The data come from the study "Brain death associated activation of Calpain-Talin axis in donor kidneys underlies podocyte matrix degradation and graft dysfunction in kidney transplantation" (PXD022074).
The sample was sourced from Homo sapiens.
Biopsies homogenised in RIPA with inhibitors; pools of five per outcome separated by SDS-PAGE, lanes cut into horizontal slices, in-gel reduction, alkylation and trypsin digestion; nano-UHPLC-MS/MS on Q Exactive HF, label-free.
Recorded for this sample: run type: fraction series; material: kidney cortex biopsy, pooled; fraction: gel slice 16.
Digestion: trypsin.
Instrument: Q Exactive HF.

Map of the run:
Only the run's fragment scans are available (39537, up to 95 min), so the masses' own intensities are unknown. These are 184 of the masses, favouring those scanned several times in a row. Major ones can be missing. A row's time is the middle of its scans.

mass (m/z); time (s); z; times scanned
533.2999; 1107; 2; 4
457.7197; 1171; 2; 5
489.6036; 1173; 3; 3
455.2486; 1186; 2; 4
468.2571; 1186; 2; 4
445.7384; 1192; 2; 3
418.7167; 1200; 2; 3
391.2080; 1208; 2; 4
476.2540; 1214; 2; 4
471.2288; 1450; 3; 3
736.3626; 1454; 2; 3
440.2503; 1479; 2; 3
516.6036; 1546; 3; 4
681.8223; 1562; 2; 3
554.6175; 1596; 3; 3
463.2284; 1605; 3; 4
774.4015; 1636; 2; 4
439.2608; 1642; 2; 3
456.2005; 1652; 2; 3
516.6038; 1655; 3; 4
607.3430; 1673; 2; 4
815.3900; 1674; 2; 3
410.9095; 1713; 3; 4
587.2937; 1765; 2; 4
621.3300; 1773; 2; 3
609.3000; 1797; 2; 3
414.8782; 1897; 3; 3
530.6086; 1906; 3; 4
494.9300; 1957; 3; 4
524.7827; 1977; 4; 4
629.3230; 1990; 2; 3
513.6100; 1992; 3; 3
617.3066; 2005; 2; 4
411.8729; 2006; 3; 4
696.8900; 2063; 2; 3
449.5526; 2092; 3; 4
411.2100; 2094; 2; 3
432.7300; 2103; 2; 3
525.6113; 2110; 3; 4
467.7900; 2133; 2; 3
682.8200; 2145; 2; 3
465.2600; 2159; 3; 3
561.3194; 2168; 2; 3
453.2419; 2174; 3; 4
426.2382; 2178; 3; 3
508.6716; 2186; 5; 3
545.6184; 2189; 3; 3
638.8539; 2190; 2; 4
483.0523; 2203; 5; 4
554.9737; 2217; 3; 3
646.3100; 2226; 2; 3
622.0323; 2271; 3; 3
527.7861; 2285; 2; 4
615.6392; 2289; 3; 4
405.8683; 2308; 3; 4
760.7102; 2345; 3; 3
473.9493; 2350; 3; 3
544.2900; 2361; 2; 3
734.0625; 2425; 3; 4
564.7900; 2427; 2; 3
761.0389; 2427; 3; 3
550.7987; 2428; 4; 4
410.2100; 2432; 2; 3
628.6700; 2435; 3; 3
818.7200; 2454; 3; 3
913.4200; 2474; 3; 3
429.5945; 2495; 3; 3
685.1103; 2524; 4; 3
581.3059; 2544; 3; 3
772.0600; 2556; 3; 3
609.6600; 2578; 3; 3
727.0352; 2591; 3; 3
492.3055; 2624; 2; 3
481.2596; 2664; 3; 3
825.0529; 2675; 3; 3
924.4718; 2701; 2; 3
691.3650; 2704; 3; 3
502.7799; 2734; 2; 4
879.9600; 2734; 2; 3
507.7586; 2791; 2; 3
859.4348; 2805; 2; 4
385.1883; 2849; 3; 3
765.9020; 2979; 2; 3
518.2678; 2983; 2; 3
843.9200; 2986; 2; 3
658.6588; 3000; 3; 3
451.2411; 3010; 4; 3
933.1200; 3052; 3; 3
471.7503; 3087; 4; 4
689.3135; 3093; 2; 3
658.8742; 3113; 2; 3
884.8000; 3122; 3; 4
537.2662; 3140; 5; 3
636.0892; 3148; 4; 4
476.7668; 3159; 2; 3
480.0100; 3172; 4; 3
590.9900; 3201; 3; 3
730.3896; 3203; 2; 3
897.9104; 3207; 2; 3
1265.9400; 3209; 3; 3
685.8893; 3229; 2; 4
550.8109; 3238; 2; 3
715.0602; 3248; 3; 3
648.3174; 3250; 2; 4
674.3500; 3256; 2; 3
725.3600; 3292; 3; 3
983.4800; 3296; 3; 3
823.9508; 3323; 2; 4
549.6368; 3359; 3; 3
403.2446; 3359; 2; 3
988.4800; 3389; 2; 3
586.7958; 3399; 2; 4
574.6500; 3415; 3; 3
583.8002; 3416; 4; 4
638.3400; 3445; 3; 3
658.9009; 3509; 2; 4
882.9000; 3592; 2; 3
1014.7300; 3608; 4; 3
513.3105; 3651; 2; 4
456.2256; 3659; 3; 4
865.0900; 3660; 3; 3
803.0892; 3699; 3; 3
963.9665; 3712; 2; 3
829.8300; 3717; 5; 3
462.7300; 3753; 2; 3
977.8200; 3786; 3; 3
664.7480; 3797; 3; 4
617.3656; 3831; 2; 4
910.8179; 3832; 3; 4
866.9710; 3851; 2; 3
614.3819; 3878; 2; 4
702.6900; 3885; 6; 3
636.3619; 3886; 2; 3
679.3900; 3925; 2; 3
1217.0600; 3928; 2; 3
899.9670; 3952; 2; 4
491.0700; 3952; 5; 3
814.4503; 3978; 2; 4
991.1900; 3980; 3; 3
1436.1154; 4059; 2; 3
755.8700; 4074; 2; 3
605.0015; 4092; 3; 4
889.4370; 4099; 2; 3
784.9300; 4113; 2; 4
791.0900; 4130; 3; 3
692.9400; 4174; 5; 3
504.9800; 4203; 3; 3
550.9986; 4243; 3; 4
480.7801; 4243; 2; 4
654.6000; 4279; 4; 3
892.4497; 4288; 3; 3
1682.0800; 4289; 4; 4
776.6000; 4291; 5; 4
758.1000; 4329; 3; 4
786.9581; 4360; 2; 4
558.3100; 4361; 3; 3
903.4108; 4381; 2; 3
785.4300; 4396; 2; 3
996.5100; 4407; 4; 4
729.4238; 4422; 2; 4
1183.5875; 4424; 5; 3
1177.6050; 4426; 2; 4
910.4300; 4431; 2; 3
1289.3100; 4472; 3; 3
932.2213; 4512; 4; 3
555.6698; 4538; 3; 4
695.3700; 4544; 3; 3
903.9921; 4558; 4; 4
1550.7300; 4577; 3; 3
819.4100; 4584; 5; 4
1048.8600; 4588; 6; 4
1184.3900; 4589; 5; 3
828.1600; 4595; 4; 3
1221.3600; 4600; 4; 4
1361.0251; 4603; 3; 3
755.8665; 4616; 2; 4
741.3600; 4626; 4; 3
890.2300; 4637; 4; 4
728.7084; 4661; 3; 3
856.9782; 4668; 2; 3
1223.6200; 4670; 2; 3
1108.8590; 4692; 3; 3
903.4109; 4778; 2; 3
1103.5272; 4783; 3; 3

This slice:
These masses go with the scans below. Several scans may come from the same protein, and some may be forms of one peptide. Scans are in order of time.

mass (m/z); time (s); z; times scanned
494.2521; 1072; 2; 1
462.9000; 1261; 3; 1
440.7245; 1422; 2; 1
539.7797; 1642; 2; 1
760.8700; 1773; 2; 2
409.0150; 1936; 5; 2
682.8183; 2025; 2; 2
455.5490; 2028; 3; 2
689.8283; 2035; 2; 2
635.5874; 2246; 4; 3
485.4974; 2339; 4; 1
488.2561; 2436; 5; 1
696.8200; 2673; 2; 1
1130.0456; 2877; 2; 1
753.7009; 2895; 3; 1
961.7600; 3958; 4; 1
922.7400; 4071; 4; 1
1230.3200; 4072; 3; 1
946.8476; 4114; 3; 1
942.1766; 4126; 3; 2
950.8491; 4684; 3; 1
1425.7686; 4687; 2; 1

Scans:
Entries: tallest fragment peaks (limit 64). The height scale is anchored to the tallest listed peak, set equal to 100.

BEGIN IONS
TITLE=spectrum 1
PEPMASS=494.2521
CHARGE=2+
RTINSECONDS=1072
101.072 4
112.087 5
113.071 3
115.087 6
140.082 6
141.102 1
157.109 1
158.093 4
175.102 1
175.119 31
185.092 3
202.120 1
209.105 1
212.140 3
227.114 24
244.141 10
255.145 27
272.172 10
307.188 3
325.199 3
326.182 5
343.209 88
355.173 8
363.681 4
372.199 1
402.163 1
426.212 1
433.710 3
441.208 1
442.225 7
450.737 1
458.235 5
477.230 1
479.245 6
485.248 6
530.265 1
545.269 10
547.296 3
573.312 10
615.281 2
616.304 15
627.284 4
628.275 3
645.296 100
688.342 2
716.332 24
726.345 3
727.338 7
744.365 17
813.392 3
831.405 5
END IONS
Candidates, best first:
#1 SRQASDAPR [0.99]
Source protein: Guanidino acid hydrolase, mitochondrial (AGMAT, Q9BSE5)
Ions assigned: 101.07 is imm(Q), 112.09 is imm(R-NH3), 157.11 is y1-H2O, 158.09 is y1-NH3, 175.12 is y1, 227.11 is b2-NH3, 244.14 is b2, 255.15 is y2-NH3, 272.17 is y2, 325.20 is y3-H2O, 326.18 is y3-NH3, 343.21 is y3, 355.17 is b3-NH3, 363.68 is y7-H2O²⁺, 372.20 is b3, 402.16 is internal-QASD, 426.21 is b4-NH3, 441.21 is y4-NH3, 442.23 is y8-NH3²⁺, 450.74 is y8²⁺, 458.24 is y4, 485.25 is p-H2O²⁺, 530.27 is b5, 545.27 is y5, 616.30 is y6, 627.28 is b6-H2O, 628.28 is b6-NH3, 645.30 is b6, 688.34 is a7, 716.33 is b7, 727.34 is y7-NH3, 744.37 is y7, 813.39 is b8

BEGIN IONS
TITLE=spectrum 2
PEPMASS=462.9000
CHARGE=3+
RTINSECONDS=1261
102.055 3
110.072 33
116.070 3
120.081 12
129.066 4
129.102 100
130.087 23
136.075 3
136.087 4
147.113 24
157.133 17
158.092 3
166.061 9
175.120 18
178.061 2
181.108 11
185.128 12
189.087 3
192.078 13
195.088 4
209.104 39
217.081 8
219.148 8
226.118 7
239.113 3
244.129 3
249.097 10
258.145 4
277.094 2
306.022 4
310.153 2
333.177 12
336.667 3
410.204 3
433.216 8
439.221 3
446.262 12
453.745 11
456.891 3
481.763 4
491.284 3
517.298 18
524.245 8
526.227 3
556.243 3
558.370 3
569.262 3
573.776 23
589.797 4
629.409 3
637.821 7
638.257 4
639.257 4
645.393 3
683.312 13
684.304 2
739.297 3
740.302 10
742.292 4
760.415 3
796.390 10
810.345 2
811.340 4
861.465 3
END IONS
Candidates, best first:
#1 AHTDTTDKALGEK [0.99]
Source protein: Guanidino acid hydrolase, mitochondrial (AGMAT, Q9BSE5)
Ions assigned: 102.06 is imm(E), 110.07 is imm(H), 129.10 is y1-H2O, 130.09 is y1-NH3, 147.11 is y1, 181.11 is a2, 209.10 is b2, 258.15 is y2-H2O, 310.15 is b3, 333.18 is y3, 439.22 is y12³⁺, 446.26 is y4, 456.89 is p-H2O³⁺, 481.76 is y9²⁺, 517.30 is y5, 526.23 is b5, 589.80 is y11²⁺, 645.39 is y6, 742.29 is b7, 760.42 is y7, 861.47 is y8

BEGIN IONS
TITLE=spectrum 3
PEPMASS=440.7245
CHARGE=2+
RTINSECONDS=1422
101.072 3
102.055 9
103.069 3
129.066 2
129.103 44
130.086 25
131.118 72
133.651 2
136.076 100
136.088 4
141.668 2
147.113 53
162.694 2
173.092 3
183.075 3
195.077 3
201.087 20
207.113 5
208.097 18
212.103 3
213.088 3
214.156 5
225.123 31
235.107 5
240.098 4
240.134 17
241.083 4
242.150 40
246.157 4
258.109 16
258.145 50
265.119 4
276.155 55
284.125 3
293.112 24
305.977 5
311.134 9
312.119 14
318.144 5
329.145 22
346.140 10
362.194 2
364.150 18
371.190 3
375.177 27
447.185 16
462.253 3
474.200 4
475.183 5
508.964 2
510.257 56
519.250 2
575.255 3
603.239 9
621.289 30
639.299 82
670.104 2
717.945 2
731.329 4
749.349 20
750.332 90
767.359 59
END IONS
Candidates, best first:
#1 IQEAYEK [0.99]
Source protein: Guanidino acid hydrolase, mitochondrial (AGMAT, Q9BSE5)
Ions assigned: 101.07 is imm(Q), 102.06 is imm(E), 129.10 is y1-H2O, 130.09 is y1-NH3, 136.08 is imm(Y), 147.11 is y1, 173.09 is internal-EA-CO, 183.08 is internal-EA-H2O, 201.09 is internal-EA, 207.11 is internal-AY-CO, 214.16 is a2, 225.12 is b2-NH3, 235.11 is internal-AY, 240.10 is internal-QE-H2O, 242.15 is b2, 258.11 is internal-QE, 258.15 is y2-H2O, 265.12 is internal-YE-CO, 276.16 is y2, 293.11 is internal-YE, 311.13 is internal-QEA-H2O, 329.15 is internal-QEA, 346.14 is internal-EAY-H2O, 364.15 is internal-EAY, 371.19 is b3, 375.18 is y6-H2O²⁺, 510.26 is y4, 621.29 is y5-H2O, 639.30 is y5, 749.35 is y6-H2O, 750.33 is y6-NH3, 767.36 is y6

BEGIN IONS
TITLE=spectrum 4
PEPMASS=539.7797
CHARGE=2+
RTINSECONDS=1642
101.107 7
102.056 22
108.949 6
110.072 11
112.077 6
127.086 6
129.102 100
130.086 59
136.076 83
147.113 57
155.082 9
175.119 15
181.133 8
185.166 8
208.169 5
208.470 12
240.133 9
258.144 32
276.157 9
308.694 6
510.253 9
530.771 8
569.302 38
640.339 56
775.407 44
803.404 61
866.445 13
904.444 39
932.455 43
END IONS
Against scan 3, the neutral mass is about 198.11 Da heavier. The peaks in common include scan 3's y1, y2 and y4. Shifted by that mass: scan 3's b3 to 569.30 (b4 here).
Candidates, best first:
#1 [Acetyl]-RIQEAYEK [0.75]
Source protein: Guanidino acid hydrolase, mitochondrial (AGMAT, Q9BSE5), if the peptide is right
Ions assigned: 101.11 is imm(K), 102.06 is imm(E), 129.10 is y1-H2O, 130.09 is y1-NH3, 136.08 is imm(Y), 147.11 is y1, 258.14 is y2-H2O, 276.16 is y2, 510.25 is y4, 530.77 is p-H2O²⁺, 569.30 is b4, 640.34 is b5, 775.41 is a6, 803.40 is b6, 932.46 is b7

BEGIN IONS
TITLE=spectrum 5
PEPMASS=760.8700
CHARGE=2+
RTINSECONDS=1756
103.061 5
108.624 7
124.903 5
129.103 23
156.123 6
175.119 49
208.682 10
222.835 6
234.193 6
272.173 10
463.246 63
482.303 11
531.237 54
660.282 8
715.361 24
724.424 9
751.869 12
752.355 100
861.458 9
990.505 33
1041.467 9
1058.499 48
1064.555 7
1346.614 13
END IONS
Candidates, best first:
#1 RC[Carbamidomethyl]VDEGLLDC[Carbamidomethyl]KR [0.90]
Source protein: Guanidino acid hydrolase, mitochondrial (AGMAT, Q9BSE5)
Ions assigned: 175.12 is y1, 463.25 is y3, 531.24 is b4, 660.28 is b5, 751.87 is p-H2O²⁺, 752.36 is p-NH3²⁺, 861.46 is y7, 990.51 is y8, 1041.47 is b9-NH3, 1058.50 is b9, 1346.61 is b11

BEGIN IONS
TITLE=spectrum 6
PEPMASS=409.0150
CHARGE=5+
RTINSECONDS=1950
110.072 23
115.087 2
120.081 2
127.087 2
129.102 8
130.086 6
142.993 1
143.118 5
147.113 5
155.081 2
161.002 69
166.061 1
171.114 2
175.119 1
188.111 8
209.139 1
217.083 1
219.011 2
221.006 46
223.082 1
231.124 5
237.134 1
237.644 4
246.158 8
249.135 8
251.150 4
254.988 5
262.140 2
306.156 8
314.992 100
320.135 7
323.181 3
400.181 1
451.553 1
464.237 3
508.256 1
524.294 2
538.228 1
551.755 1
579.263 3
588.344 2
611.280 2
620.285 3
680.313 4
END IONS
Candidates, best first:
#1 KHGPVGLLHVDAHTDTTDK [0.99]
Source protein: Guanidino acid hydrolase, mitochondrial (AGMAT, Q9BSE5)
Ions assigned: 110.07 is imm(H), 129.10 is y1-H2O, 130.09 is y1-NH3, 147.11 is y1, 249.14 is b2-NH3, 251.15 is b5-H2O²⁺, 262.14 is y2, 306.16 is b3-NH3, 323.18 is b3, 400.18 is y7-H2O²⁺, 451.55 is y12³⁺, 464.24 is y4, 508.26 is y14³⁺, 551.76 is y10²⁺, 579.26 is y5, 611.28 is y11-H2O²⁺, 620.29 is y11²⁺, 680.31 is y6

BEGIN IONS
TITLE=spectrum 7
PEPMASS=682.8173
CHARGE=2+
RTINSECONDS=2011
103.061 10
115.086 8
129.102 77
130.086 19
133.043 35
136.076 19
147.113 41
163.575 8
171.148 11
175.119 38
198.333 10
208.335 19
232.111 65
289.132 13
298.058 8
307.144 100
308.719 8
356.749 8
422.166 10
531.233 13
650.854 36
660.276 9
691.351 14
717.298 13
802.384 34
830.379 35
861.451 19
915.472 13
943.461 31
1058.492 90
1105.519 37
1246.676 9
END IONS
Compared with scan 5, the neutral mass is about 156.11 Da lighter. Recurring here: that scan's b4, b5 and b9. Moved by the same mass: that scan's y3 to 307.14 (y2 here).
Candidates, best first:
#1 RC[Carbamidomethyl]VDEGLLDC[Carbamidomethyl]K [0.99]
Source protein: Guanidino acid hydrolase, mitochondrial (AGMAT, Q9BSE5)
Ions assigned: 129.10 is y1-H2O, 130.09 is y1-NH3, 133.04 is imm(C(cam)), 147.11 is y1, 289.13 is y2-H2O, 307.14 is y2, 422.17 is y3, 531.23 is b4, 660.28 is b5, 717.30 is b6, 802.38 is a7, 830.38 is b7, 915.47 is a8, 943.46 is b8, 1058.49 is b9

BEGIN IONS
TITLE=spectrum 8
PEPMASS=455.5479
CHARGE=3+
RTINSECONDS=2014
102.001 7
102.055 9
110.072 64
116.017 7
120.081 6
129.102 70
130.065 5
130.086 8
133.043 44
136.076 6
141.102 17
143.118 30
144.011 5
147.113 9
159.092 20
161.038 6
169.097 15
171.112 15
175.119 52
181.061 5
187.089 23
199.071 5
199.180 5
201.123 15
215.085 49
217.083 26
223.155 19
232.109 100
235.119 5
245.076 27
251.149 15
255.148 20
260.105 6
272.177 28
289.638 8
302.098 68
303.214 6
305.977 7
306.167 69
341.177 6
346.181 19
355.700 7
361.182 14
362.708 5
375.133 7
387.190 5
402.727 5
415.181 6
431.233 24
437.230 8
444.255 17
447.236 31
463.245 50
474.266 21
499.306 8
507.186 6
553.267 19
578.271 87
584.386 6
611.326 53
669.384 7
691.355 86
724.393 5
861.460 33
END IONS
Compared with scan 5, this peptide measures about 156.10 Da lighter. The peaks in common include scan 5's y1, y3 and y7. Moved by the same mass: that scan's b4 to 375.13 (b3 here).
Candidates, best first:
#1 C[Carbamidomethyl]VDEGLLDC[Carbamidomethyl]KR [0.99]
Source protein: Guanidino acid hydrolase, mitochondrial (AGMAT, Q9BSE5)
Ions assigned: 102.06 is imm(E), 133.04 is a1, 175.12 is y1, 232.11 is a2, 260.11 is b2, 289.64 is y4²⁺, 302.10 is internal-DEG, 303.21 is y2, 346.18 is y5²⁺, 375.13 is b3, 402.73 is y6²⁺, 415.18 is internal-DEGL, 431.23 is y7²⁺, 463.25 is y3, 553.27 is y9²⁺, 578.27 is y4, 691.36 is y5, 861.46 is y7
Looks chimeric with: WIHIEGR/2 at m/z 455.75, with 361.18 is y3, 437.23 is b3, 474.27 is y4, 611.33 is y5

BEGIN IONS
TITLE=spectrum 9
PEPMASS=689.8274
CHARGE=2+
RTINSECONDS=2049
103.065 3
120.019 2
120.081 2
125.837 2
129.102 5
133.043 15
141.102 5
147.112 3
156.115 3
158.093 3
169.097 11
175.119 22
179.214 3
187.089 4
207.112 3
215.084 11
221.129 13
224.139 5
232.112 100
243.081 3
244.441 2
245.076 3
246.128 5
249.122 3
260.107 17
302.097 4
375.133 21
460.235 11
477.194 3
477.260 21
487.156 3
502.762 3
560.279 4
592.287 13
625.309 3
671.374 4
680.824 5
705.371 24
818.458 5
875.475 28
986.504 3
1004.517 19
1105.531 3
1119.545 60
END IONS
Relative to scan 8, the neutral mass is about 14.02 Da heavier. The peaks in common include scan 8's b2, b3 and y1. Moved by the same mass, divided by the ion's charge: scan 8's y3 to 477.26, y4 to 592.29, y5 to 705.37, y7 to 875.48, y9²⁺ to 560.28.
Candidates, best first:
#1 C[Carbamidomethyl]VDEGLLDC[Carbamidomethyl]K[Methyl]R [0.90]
Source protein: Guanidino acid hydrolase, mitochondrial (AGMAT, Q9BSE5)
Ions assigned: 133.04 is a1, 158.09 is y1-NH3, 175.12 is y1, 232.11 is a2, 245.08 is internal-DE, 260.11 is b2, 302.10 is internal-DEG, 375.13 is b3, 460.24 is y3-NH3, 477.26 is y3, 502.76 is y8²⁺, 560.28 is y9²⁺, 592.29 is y4, 680.82 is p-H2O²⁺, 705.37 is y5, 818.46 is y6, 875.48 is y7, 986.50 is y8-H2O, 1004.52 is y8, 1119.55 is y9

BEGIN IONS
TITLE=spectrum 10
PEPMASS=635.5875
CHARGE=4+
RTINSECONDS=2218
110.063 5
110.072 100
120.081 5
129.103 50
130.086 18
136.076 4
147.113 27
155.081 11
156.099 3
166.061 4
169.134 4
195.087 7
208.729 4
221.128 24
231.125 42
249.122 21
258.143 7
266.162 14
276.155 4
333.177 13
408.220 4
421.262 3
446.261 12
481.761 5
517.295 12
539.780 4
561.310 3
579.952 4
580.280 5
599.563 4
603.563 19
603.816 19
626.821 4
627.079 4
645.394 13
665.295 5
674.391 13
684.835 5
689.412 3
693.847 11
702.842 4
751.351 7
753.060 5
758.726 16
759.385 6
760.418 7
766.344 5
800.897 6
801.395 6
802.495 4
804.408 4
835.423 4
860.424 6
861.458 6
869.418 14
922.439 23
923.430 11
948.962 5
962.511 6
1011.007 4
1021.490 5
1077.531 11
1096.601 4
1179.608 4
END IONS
Against scan 6, this peptide measures about 498.28 Da heavier. The peaks in common include scan 6's y1. Moved by the same mass, divided by the ion's charge: that scan's y2 to 760.42 (y7 here), y4 to 962.51 (y9 here), y5 to 1077.53 (y10 here), y10²⁺ to 800.90 (y15²⁺ here), y11²⁺ to 869.42 (y16²⁺ here).
Candidates, best first:
#1 KHGPVGLLHVDAHTDTTDKALGEK [0.99]
Source protein: Guanidino acid hydrolase, mitochondrial (AGMAT, Q9BSE5)
Ions assigned: 110.07 is imm(H), 129.10 is y1-H2O, 130.09 is y1-NH3, 147.11 is y1, 155.08 is internal-GP, 195.09 is internal-HG, 258.14 is y2-H2O, 266.16 is b2, 276.16 is y2, 333.18 is y3, 446.26 is y4, 481.76 is y9²⁺, 517.30 is y5, 579.95 is y16³⁺, 603.56 is y23⁴⁺, 603.82 is y23⁴⁺+i, 645.39 is y6, 684.84 is y13-H2O²⁺, 689.41 is b7, 693.85 is y13²⁺, 751.35 is y14²⁺, 758.73 is y22³⁺, 760.42 is y7, 800.90 is y15²⁺, 801.40 is y15²⁺+i, 802.50 is b8, 804.41 is y23³⁺, 860.42 is y16-H2O²⁺, 861.46 is y8, 869.42 is y16²⁺, 962.51 is y9, 1011.01 is y19²⁺, 1077.53 is y10

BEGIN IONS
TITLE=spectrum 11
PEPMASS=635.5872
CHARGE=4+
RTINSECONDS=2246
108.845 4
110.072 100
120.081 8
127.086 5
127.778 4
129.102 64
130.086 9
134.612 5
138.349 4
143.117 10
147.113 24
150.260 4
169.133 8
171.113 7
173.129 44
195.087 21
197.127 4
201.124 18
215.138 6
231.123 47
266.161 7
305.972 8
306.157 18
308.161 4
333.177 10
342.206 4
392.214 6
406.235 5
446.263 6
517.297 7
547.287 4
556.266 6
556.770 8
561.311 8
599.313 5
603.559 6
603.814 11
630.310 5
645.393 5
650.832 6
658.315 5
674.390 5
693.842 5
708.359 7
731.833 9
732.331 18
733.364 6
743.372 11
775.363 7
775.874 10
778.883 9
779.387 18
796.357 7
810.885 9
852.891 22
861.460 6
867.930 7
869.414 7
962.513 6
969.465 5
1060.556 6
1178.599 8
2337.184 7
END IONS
Same precursor as scan 10 and at about the same time. The peaks in common include scan 10's y4, y5, y6, y8, y9, y13²⁺, y16²⁺ and y23⁴⁺.
Candidates, best first:
#1 KHGPVGLLHVDAHTDTTDKALGEK [0.99]
Source protein: Guanidino acid hydrolase, mitochondrial (AGMAT, Q9BSE5)
Ions assigned: 110.07 is imm(H), 129.10 is y1-H2O, 130.09 is y1-NH3, 147.11 is y1, 266.16 is b2, 306.16 is b3-NH3, 333.18 is y3, 446.26 is y4, 517.30 is y5, 603.56 is y23⁴⁺, 603.81 is y23⁴⁺+i, 645.39 is y6, 658.32 is y12²⁺, 693.84 is y13²⁺, 861.46 is y8, 869.41 is y16²⁺, 962.51 is y9, 1060.56 is y20²⁺, 1178.60 is y11

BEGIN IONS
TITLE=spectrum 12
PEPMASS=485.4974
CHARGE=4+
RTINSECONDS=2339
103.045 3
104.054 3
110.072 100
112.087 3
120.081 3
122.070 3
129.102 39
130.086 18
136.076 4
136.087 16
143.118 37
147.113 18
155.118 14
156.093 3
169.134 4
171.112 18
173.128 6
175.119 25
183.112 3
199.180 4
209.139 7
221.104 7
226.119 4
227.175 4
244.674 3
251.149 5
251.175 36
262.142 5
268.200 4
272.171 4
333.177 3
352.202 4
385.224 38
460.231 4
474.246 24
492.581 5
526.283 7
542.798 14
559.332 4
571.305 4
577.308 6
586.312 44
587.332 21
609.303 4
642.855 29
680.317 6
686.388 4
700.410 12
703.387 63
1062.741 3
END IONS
Compared with scan 6, the neutral mass is about 102.08 Da lighter. Shared peaks include scan 6's y1, y2 and y6. Moved by the same mass: that scan's b3 to 221.10 (b2 here).
Candidates, best first:
#1 [Delta:H(2)C(2)]-HGPVGLLHVDAHTDTTDK [0.80]
Source protein: Guanidino acid hydrolase, mitochondrial (AGMAT, Q9BSE5), if the peptide is right
Ions assigned: 110.07 is imm(H), 129.10 is y1-H2O, 130.09 is y1-NH3, 136.09 is a1, 147.11 is y1, 221.10 is b2, 262.14 is y2, 474.25 is b5, 492.58 is b14³⁺, 526.28 is b10²⁺, 559.33 is a6, 587.33 is b6, 680.32 is y6, 700.41 is b7

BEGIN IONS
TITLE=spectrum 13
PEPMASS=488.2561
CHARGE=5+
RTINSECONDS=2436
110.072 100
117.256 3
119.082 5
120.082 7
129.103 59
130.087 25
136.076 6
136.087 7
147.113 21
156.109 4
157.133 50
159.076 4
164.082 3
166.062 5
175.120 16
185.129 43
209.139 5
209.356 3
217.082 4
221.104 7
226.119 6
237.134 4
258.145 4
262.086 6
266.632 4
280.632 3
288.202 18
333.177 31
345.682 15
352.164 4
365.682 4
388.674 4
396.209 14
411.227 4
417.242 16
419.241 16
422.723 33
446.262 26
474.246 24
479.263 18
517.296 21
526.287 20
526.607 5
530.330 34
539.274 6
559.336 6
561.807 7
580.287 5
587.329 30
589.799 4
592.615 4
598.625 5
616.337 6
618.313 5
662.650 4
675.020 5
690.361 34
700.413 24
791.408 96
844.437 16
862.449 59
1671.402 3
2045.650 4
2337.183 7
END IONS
Against scan 11, the neutral mass is about 102.08 Da lighter. The peaks in common include that scan's y1, y3, y4 and y5. Moved by the same mass: that scan's b2 to 164.08 (b1 here).
Candidates, best first:
#1 [Delta:H(2)C(2)]-HGPVGLLHVDAHTDTTDKALGEK [0.80]
Source protein: Guanidino acid hydrolase, mitochondrial (AGMAT, Q9BSE5), if the peptide is right
Ions assigned: 110.07 is imm(H), 129.10 is y1-H2O, 130.09 is y1-NH3, 136.09 is a1, 147.11 is y1, 157.13 is internal-AL-CO, 164.08 is b1, 185.13 is internal-AL, 209.14 is internal-HV-CO, 217.08 is internal-TD, 221.10 is b2, 237.13 is internal-HV, 258.15 is y2-H2O, 333.18 is y3, 352.16 is internal-HVD, 419.24 is b8²⁺, 422.72 is y8-NH3²⁺, 446.26 is y4, 474.25 is b5, 517.30 is y5, 526.29 is b10²⁺, 539.27 is y10²⁺, 559.34 is a6, 561.81 is b11²⁺, 587.33 is b6, 589.80 is y11²⁺, 700.41 is b7, 844.44 is y8-NH3

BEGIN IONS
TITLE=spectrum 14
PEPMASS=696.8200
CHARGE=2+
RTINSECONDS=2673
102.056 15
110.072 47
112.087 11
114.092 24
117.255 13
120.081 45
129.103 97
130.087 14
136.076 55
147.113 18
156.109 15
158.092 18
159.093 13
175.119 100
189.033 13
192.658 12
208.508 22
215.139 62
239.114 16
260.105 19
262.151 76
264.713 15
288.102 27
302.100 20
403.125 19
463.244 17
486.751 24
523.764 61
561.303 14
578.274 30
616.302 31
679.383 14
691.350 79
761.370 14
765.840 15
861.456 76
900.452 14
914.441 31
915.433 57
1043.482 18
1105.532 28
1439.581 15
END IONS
Compared with scan 8, this peptide measures about 28.00 Da heavier. The peaks in common include that scan's y1, y3, y4, y5 and y7. Shifted by that mass: scan 8's b2 to 288.10.
Candidates, best first:
#1 [Formyl]-C[Carbamidomethyl]VDEGLLDC[Carbamidomethyl]KR [0.90]
Source protein: Guanidino acid hydrolase, mitochondrial (AGMAT, Q9BSE5)
Ions assigned: 102.06 is imm(E), 112.09 is imm(R-NH3), 158.09 is y1-NH3, 175.12 is y1, 189.03 is b1, 260.11 is a2, 288.10 is b2, 302.10 is internal-DEG, 403.13 is b3, 463.24 is y3, 486.75 is y8-H2O²⁺, 578.27 is y4, 691.35 is y5, 861.46 is y7, 1105.53 is y9

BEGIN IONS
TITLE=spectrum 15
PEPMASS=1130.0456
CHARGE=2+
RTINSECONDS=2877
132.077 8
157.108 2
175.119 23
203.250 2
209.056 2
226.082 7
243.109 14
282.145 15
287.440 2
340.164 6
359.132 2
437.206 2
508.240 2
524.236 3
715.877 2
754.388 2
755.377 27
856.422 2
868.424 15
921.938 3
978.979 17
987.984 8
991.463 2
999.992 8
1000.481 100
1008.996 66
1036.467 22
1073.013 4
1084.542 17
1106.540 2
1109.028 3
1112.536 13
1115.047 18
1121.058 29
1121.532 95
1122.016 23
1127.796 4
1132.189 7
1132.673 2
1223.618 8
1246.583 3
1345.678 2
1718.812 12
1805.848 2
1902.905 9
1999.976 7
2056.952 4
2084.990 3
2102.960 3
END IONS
Candidates, best first:
#1 NQPPSPEFVARPVGVC[Carbamidomethyl]SMMR [0.90]
Source protein: Guanidino acid hydrolase, mitochondrial (AGMAT, Q9BSE5)
Ions assigned: 157.11 is y1-H2O, 175.12 is y1, 226.08 is b2-NH3, 243.11 is b2, 282.15 is internal-PPS, 340.16 is b3, 437.21 is b4, 508.24 is internal-PPSPE, 524.24 is b5, 755.38 is y13²⁺, 868.42 is b16²⁺, 999.99 is y18-H2O²⁺, 1000.48 is y18-NH3²⁺, 1009.00 is y18²⁺, 1036.47 is y9, 1073.01 is y19²⁺, 1121.06 is p-H2O²⁺, 1121.53 is p-NH3²⁺, 1223.62 is b11, 1246.58 is y11-NH3, 1345.68 is y12-NH3, 1718.81 is b16-NH3, 1805.85 is b17-NH3, 1902.91 is y17-NH3, 1999.98 is y18-NH3, 2084.99 is b19

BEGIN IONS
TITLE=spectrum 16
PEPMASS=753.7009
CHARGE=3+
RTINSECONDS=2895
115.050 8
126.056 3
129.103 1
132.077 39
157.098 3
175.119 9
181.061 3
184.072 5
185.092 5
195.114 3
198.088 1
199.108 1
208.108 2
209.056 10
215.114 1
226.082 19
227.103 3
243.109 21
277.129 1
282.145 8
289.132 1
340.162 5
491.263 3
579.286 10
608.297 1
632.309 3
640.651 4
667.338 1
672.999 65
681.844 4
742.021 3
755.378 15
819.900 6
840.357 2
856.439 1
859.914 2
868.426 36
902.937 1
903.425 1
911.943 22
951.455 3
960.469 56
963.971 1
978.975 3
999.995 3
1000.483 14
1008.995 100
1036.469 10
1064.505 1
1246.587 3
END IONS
The same neutral mass as scan 15, in a different charge state and at about the same time. Recurring here: that scan's b2, b3, b16²⁺, y1, y9, y13²⁺ and y18²⁺.
Candidates, best first:
#1 NQPPSPEFVARPVGVC[Carbamidomethyl]SMMR [0.99]
Source protein: Guanidino acid hydrolase, mitochondrial (AGMAT, Q9BSE5)
Ions assigned: 129.10 is internal-VG-CO, 157.10 is internal-VG, 175.12 is y1, 185.09 is internal-PS, 195.11 is internal-PP, 199.11 is internal-PE-CO, 215.11 is a2, 226.08 is b2-NH3, 227.10 is internal-PE, 243.11 is b2, 282.15 is internal-PPS, 289.13 is y2-NH3, 340.16 is b3, 632.31 is y11²⁺, 640.65 is y17³⁺, 673.00 is y18³⁺, 681.84 is y12²⁺, 755.38 is y13²⁺, 819.90 is y14²⁺, 840.36 is y7, 859.91 is b16-NH3²⁺, 868.43 is b16²⁺, 902.94 is b17-H2O²⁺, 911.94 is b17²⁺, 951.46 is y17-H2O²⁺, 960.47 is y17²⁺, 1000.00 is y18-H2O²⁺, 1000.48 is y18-NH3²⁺, 1009.00 is y18²⁺, 1036.47 is y9, 1064.51 is y19-NH3²⁺, 1246.59 is y11-NH3

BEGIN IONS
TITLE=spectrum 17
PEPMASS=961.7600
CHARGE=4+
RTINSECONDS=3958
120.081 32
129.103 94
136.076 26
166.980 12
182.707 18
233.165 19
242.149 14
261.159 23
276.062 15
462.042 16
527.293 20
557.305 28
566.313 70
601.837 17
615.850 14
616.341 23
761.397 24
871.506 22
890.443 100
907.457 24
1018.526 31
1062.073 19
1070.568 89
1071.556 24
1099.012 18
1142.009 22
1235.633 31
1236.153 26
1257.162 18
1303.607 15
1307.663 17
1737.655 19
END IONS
Candidates, best first:
#1 RIQEAYEKIVAAGC[Carbamidomethyl]IPLTLGGDHTITYPILQAMAK isolated at M+2 [0.90]
Source protein: Guanidino acid hydrolase, mitochondrial (AGMAT, Q9BSE5)
Ions assigned: 129.10 is y1-H2O, 136.08 is imm(Y), 242.15 is internal-IQ, 527.29 is b4, 557.31 is b9-H2O²⁺, 566.31 is b9²⁺, 615.85 is b10²⁺, 616.34 is y11-NH3²⁺, 761.40 is b6, 871.51 is y8, 890.44 is b7, 1018.53 is b8, 1062.07 is y20-NH3²⁺, 1070.57 is y20²⁺, 1235.63 is y23²⁺

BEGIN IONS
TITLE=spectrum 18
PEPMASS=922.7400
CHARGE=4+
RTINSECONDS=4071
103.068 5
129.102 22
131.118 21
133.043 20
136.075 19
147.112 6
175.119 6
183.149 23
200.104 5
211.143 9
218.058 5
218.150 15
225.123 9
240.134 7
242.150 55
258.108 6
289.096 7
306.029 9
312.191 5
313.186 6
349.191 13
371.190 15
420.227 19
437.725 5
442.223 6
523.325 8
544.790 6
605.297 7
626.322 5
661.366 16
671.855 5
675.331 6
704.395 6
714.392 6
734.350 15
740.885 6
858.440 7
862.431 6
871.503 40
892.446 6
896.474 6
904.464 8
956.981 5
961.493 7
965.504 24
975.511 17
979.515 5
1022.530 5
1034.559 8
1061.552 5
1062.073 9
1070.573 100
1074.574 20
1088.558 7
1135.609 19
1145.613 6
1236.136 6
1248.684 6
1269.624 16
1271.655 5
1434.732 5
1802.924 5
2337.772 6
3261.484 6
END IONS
Candidates, best first:
#1 IQEAYEKIVAAGC[Carbamidomethyl]IPLTLGGDHTITYPILQAMAK isolated at M+2 [0.99]
Source protein: Guanidino acid hydrolase, mitochondrial (AGMAT, Q9BSE5)
Ions assigned: 129.10 is y1-H2O, 133.04 is imm(C(cam)), 136.08 is imm(Y), 147.11 is y1, 183.15 is internal-IP-CO, 200.10 is internal-QA, 211.14 is internal-IP, 218.06 is internal-GC[Carbamidomethyl], 218.15 is y2, 225.12 is b2-NH3, 242.15 is b2, 258.11 is internal-QE, 289.10 is internal-AGC[Carbamidomethyl], 312.19 is internal-PLT, 313.19 is internal-LQA, 349.19 is y3, 371.19 is b3, 420.23 is y4, 442.22 is b4, 523.33 is internal-PILQA, 605.30 is b5, 661.37 is y6, 734.35 is b6, 858.44 is y16²⁺, 862.43 is b7, 871.50 is y8, 904.46 is y26³⁺, 956.98 is y18-NH3²⁺, 965.50 is y18²⁺, 975.51 is b8, 1034.56 is y9, 1061.55 is y20-H2O²⁺, 1062.07 is y20-NH3²⁺, 1070.57 is y20²⁺, 1074.57 is b9, 1135.61 is y10, 1145.61 is b10, 1248.68 is y11

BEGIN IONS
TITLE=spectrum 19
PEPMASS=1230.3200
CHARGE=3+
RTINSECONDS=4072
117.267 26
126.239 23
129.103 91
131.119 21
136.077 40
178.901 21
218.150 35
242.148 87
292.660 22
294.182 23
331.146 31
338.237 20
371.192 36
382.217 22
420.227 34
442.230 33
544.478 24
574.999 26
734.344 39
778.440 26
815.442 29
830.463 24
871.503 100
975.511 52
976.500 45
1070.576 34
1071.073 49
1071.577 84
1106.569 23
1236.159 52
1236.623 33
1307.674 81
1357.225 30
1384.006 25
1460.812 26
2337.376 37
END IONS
Candidates, best first:
#1 IQEAYEKIVAAGC[Carbamidomethyl]IPLTLGGDHTITYPILQAMAK isolated at M+3 [0.90]
Source protein: Guanidino acid hydrolase, mitochondrial (AGMAT, Q9BSE5)
Ions assigned: 129.10 is y1-H2O, 136.08 is imm(Y), 218.15 is y2, 242.15 is b2, 331.15 is internal-GC[Carbamidomethyl]I, 371.19 is b3, 420.23 is y4, 442.23 is b4, 871.50 is y8, 975.51 is b8, 1070.58 is y20²⁺, 1071.07 is y20²⁺+i, 1071.58 is y20²⁺+2i

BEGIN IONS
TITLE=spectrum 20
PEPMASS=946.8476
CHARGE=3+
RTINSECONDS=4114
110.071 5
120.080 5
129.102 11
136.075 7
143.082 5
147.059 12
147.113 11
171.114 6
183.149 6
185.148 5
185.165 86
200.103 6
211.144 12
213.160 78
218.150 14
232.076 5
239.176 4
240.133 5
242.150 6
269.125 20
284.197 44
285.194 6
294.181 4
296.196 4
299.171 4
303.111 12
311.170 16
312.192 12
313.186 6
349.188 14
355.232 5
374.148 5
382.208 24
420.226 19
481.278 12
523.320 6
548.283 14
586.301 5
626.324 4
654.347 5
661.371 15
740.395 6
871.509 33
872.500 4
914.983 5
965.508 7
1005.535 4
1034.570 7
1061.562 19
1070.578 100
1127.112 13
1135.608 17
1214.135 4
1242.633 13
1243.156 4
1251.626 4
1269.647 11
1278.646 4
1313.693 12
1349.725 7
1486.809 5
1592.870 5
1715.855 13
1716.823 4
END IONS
Candidates, best first:
#1 IVAAGC[Propionamide]IPLTLGGDHTITYPILQAMAK [0.90]
Source protein: Guanidino acid hydrolase, mitochondrial (AGMAT, Q9BSE5)
Ions assigned: 110.07 is imm(H), 129.10 is y1-H2O, 136.08 is imm(Y), 143.08 is internal-AA, 147.11 is y1, 171.11 is internal-VA, 183.15 is internal-IP-CO, 185.17 is a2, 200.10 is internal-QA, 211.14 is internal-IP, 213.16 is b2, 218.15 is y2, 232.08 is internal-GC[Propionamide], 242.15 is internal-LQ, 284.20 is b3, 294.18 is internal-PLT-H2O, 299.17 is internal-VAAG, 303.11 is internal-AGC[Propionamide], 312.19 is internal-PLT, 313.19 is internal-LQA, 349.19 is y3, 355.23 is b4, 374.15 is internal-AAGC[Propionamide], 420.23 is y4, 523.32 is internal-PILQA, 548.28 is y5, 586.30 is b6, 661.37 is y6, 871.51 is y8, 914.98 is y17²⁺, 965.51 is y18²⁺, 1034.57 is y9, 1061.56 is y20-H2O²⁺, 1070.58 is y20²⁺, 1127.11 is y21²⁺, 1135.61 is y10, 1214.14 is y22²⁺, 1242.63 is y23²⁺, 1269.65 is y24-NH3²⁺, 1313.69 is y25²⁺, 1349.73 is y12, 1486.81 is y13, 1715.86 is y16

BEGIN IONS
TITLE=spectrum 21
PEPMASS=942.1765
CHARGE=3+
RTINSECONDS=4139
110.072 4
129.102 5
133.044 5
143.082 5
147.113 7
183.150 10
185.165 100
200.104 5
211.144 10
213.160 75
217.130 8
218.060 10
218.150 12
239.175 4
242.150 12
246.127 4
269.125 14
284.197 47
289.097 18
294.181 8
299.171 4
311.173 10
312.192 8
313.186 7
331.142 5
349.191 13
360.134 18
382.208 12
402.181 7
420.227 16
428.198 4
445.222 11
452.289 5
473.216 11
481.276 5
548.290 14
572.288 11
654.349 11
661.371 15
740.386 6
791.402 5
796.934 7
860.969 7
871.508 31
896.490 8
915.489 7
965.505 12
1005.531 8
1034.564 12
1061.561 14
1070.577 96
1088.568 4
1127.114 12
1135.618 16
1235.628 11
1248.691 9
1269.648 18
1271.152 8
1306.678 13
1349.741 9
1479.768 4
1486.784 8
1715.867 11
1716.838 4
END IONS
Against scan 20, the neutral mass is about 14.01 Da lighter. Recurring here: scan 20's y9, y10, y12, y13, y16, y18²⁺, y20²⁺ and y21²⁺. Shifted by that mass, divided by the ion's charge: that scan's b6 to 572.29, y23²⁺ to 1235.63, y25²⁺ to 1306.68.
Candidates, best first:
#1 IVAAGC[Carbamidomethyl]IPLTLGGDHTITYPILQAMAK [0.99]
Source protein: Guanidino acid hydrolase, mitochondrial (AGMAT, Q9BSE5)
Ions assigned: 110.07 is imm(H), 129.10 is y1-H2O, 133.04 is imm(C(cam)), 143.08 is internal-AA, 147.11 is y1, 183.15 is internal-IP-CO, 185.17 is a2, 200.10 is internal-QA, 211.14 is internal-IP, 213.16 is b2, 218.06 is internal-GC[Carbamidomethyl], 218.15 is y2, 242.15 is internal-LQ, 284.20 is b3, 289.10 is internal-AGC[Carbamidomethyl], 294.18 is internal-PLT-H2O, 299.17 is internal-VAAG, 312.19 is internal-PLT, 313.19 is internal-LQA, 331.14 is internal-GC[Carbamidomethyl]I, 349.19 is y3, 360.13 is internal-AAGC[Carbamidomethyl], 402.18 is internal-AGC[Carbamidomethyl]I, 420.23 is y4, 428.20 is internal-GC[Carbamidomethyl]IP, 452.29 is internal-PILQ, 548.29 is y5, 572.29 is b6, 661.37 is y6, 871.51 is y8, 965.51 is y18²⁺, 1034.56 is y9, 1061.56 is y20-H2O²⁺, 1070.58 is y20²⁺, 1127.11 is y21²⁺, 1135.62 is y10, 1235.63 is y23²⁺, 1248.69 is y11, 1271.15 is y24²⁺, 1306.68 is y25²⁺, 1349.74 is y12, 1486.78 is y13, 1715.87 is y16

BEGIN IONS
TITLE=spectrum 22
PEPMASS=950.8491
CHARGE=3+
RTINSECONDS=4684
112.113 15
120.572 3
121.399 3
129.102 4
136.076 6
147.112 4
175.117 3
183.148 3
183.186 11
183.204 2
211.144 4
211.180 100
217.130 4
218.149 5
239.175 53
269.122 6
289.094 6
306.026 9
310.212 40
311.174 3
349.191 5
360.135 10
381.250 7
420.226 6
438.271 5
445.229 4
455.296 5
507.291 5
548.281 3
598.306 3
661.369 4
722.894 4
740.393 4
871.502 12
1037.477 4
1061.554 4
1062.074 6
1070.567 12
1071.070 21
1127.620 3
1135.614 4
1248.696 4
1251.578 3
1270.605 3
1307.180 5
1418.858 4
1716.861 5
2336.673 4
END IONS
Against scan 21, the neutral mass is about 26.02 Da heavier. The peaks in common include that scan's y3, y4, y5, y6, y8, y10, y11 and y20²⁺. Moved by the same mass: scan 21's b2 to 239.18, b3 to 310.21, b6 to 598.31.
Candidates, best first:
#1 [Delta:H(2)C(2)]-IVAAGC[Carbamidomethyl]IPLTLGGDHTITYPILQAMAK [0.90]
Source protein: Guanidino acid hydrolase, mitochondrial (AGMAT, Q9BSE5)
Ions assigned: 112.11 is a1, 129.10 is y1-H2O, 136.08 is imm(Y), 147.11 is y1, 183.15 is internal-IP-CO, 211.14 is internal-IP, 211.18 is a2, 218.15 is y2, 239.18 is b2, 289.09 is internal-AGC[Carbamidomethyl], 310.21 is b3, 349.19 is y3, 360.14 is internal-AAGC[Carbamidomethyl], 381.25 is b4, 420.23 is y4, 438.27 is b5, 548.28 is y5, 598.31 is b6, 661.37 is y6, 871.50 is y8, 1062.07 is y20-NH3²⁺, 1070.57 is y20²⁺, 1071.07 is y20²⁺+i, 1135.61 is y10, 1248.70 is y11

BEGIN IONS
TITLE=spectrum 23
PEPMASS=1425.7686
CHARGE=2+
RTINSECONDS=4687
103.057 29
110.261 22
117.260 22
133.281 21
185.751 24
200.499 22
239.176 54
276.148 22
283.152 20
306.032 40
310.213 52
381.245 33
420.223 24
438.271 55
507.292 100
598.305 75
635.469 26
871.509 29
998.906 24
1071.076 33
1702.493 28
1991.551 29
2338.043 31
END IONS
Candidates, best first:
#1 [Delta:H(2)C(2)]-IVAAGC[Carbamidomethyl]IPLTLGGDHTITYPILQAMAK [0.40]
Source protein: Guanidino acid hydrolase, mitochondrial (AGMAT, Q9BSE5), if the peptide is right
Ions assigned: 239.18 is b2, 310.21 is b3, 438.27 is b5, 598.31 is b6, 871.51 is y8

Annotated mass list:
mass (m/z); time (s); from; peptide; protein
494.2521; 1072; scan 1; SRQASDAPR; AGMAT
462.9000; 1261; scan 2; AHTDTTDKALGEK; AGMAT
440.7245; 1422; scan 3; IQEAYEK; AGMAT
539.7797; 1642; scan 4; [Acetyl]-RIQEAYEK (uncertain); AGMAT, if the peptide is right
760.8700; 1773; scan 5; RC[Carbamidomethyl]VDEGLLDC[Carbamidomethyl]KR; AGMAT
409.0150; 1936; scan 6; KHGPVGLLHVDAHTDTTDK; AGMAT
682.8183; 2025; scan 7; RC[Carbamidomethyl]VDEGLLDC[Carbamidomethyl]K; AGMAT
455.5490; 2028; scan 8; C[Carbamidomethyl]VDEGLLDC[Carbamidomethyl]KR; AGMAT
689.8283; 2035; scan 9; C[Carbamidomethyl]VDEGLLDC[Carbamidomethyl]K[Methyl]R; AGMAT
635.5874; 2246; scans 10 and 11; KHGPVGLLHVDAHTDTTDKALGEK; AGMAT
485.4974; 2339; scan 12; [Delta:H(2)C(2)]-HGPVGLLHVDAHTDTTDK (uncertain); AGMAT, if the peptide is right
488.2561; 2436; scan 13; [Delta:H(2)C(2)]-HGPVGLLHVDAHTDTTDKALGEK (uncertain); AGMAT, if the peptide is right
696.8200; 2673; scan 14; [Formyl]-C[Carbamidomethyl]VDEGLLDC[Carbamidomethyl]KR; AGMAT
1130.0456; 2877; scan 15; NQPPSPEFVARPVGVC[Carbamidomethyl]SMMR; AGMAT
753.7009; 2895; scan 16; NQPPSPEFVARPVGVC[Carbamidomethyl]SMMR; AGMAT
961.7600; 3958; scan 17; RIQEAYEKIVAAGC[Carbamidomethyl]IPLTLGGDHTITYPILQAMAK isolated at M+2; AGMAT
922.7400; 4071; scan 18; IQEAYEKIVAAGC[Carbamidomethyl]IPLTLGGDHTITYPILQAMAK isolated at M+2; AGMAT
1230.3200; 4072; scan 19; IQEAYEKIVAAGC[Carbamidomethyl]IPLTLGGDHTITYPILQAMAK isolated at M+3; AGMAT
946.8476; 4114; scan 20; IVAAGC[Propionamide]IPLTLGGDHTITYPILQAMAK; AGMAT
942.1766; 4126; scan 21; IVAAGC[Carbamidomethyl]IPLTLGGDHTITYPILQAMAK; AGMAT
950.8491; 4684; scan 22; [Delta:H(2)C(2)]-IVAAGC[Carbamidomethyl]IPLTLGGDHTITYPILQAMAK; AGMAT
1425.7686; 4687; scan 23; [Delta:H(2)C(2)]-IVAAGC[Carbamidomethyl]IPLTLGGDHTITYPILQAMAK (only a guess); AGMAT, if the peptide is right

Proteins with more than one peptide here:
- Scans 1, 2, 3, 5, 6, 7, 8, 9, 10, 11, 14, 15, 16, 17, 18, 19, 20, 21 and 22: 12 peptides of Guanidino acid hydrolase, mitochondrial (AGMAT, Q9BSE5). These scans cover residues 33-61, 140-198 and 207-218 of its 352 residues. Scans 4, 12, 13 and 23 may belong here too.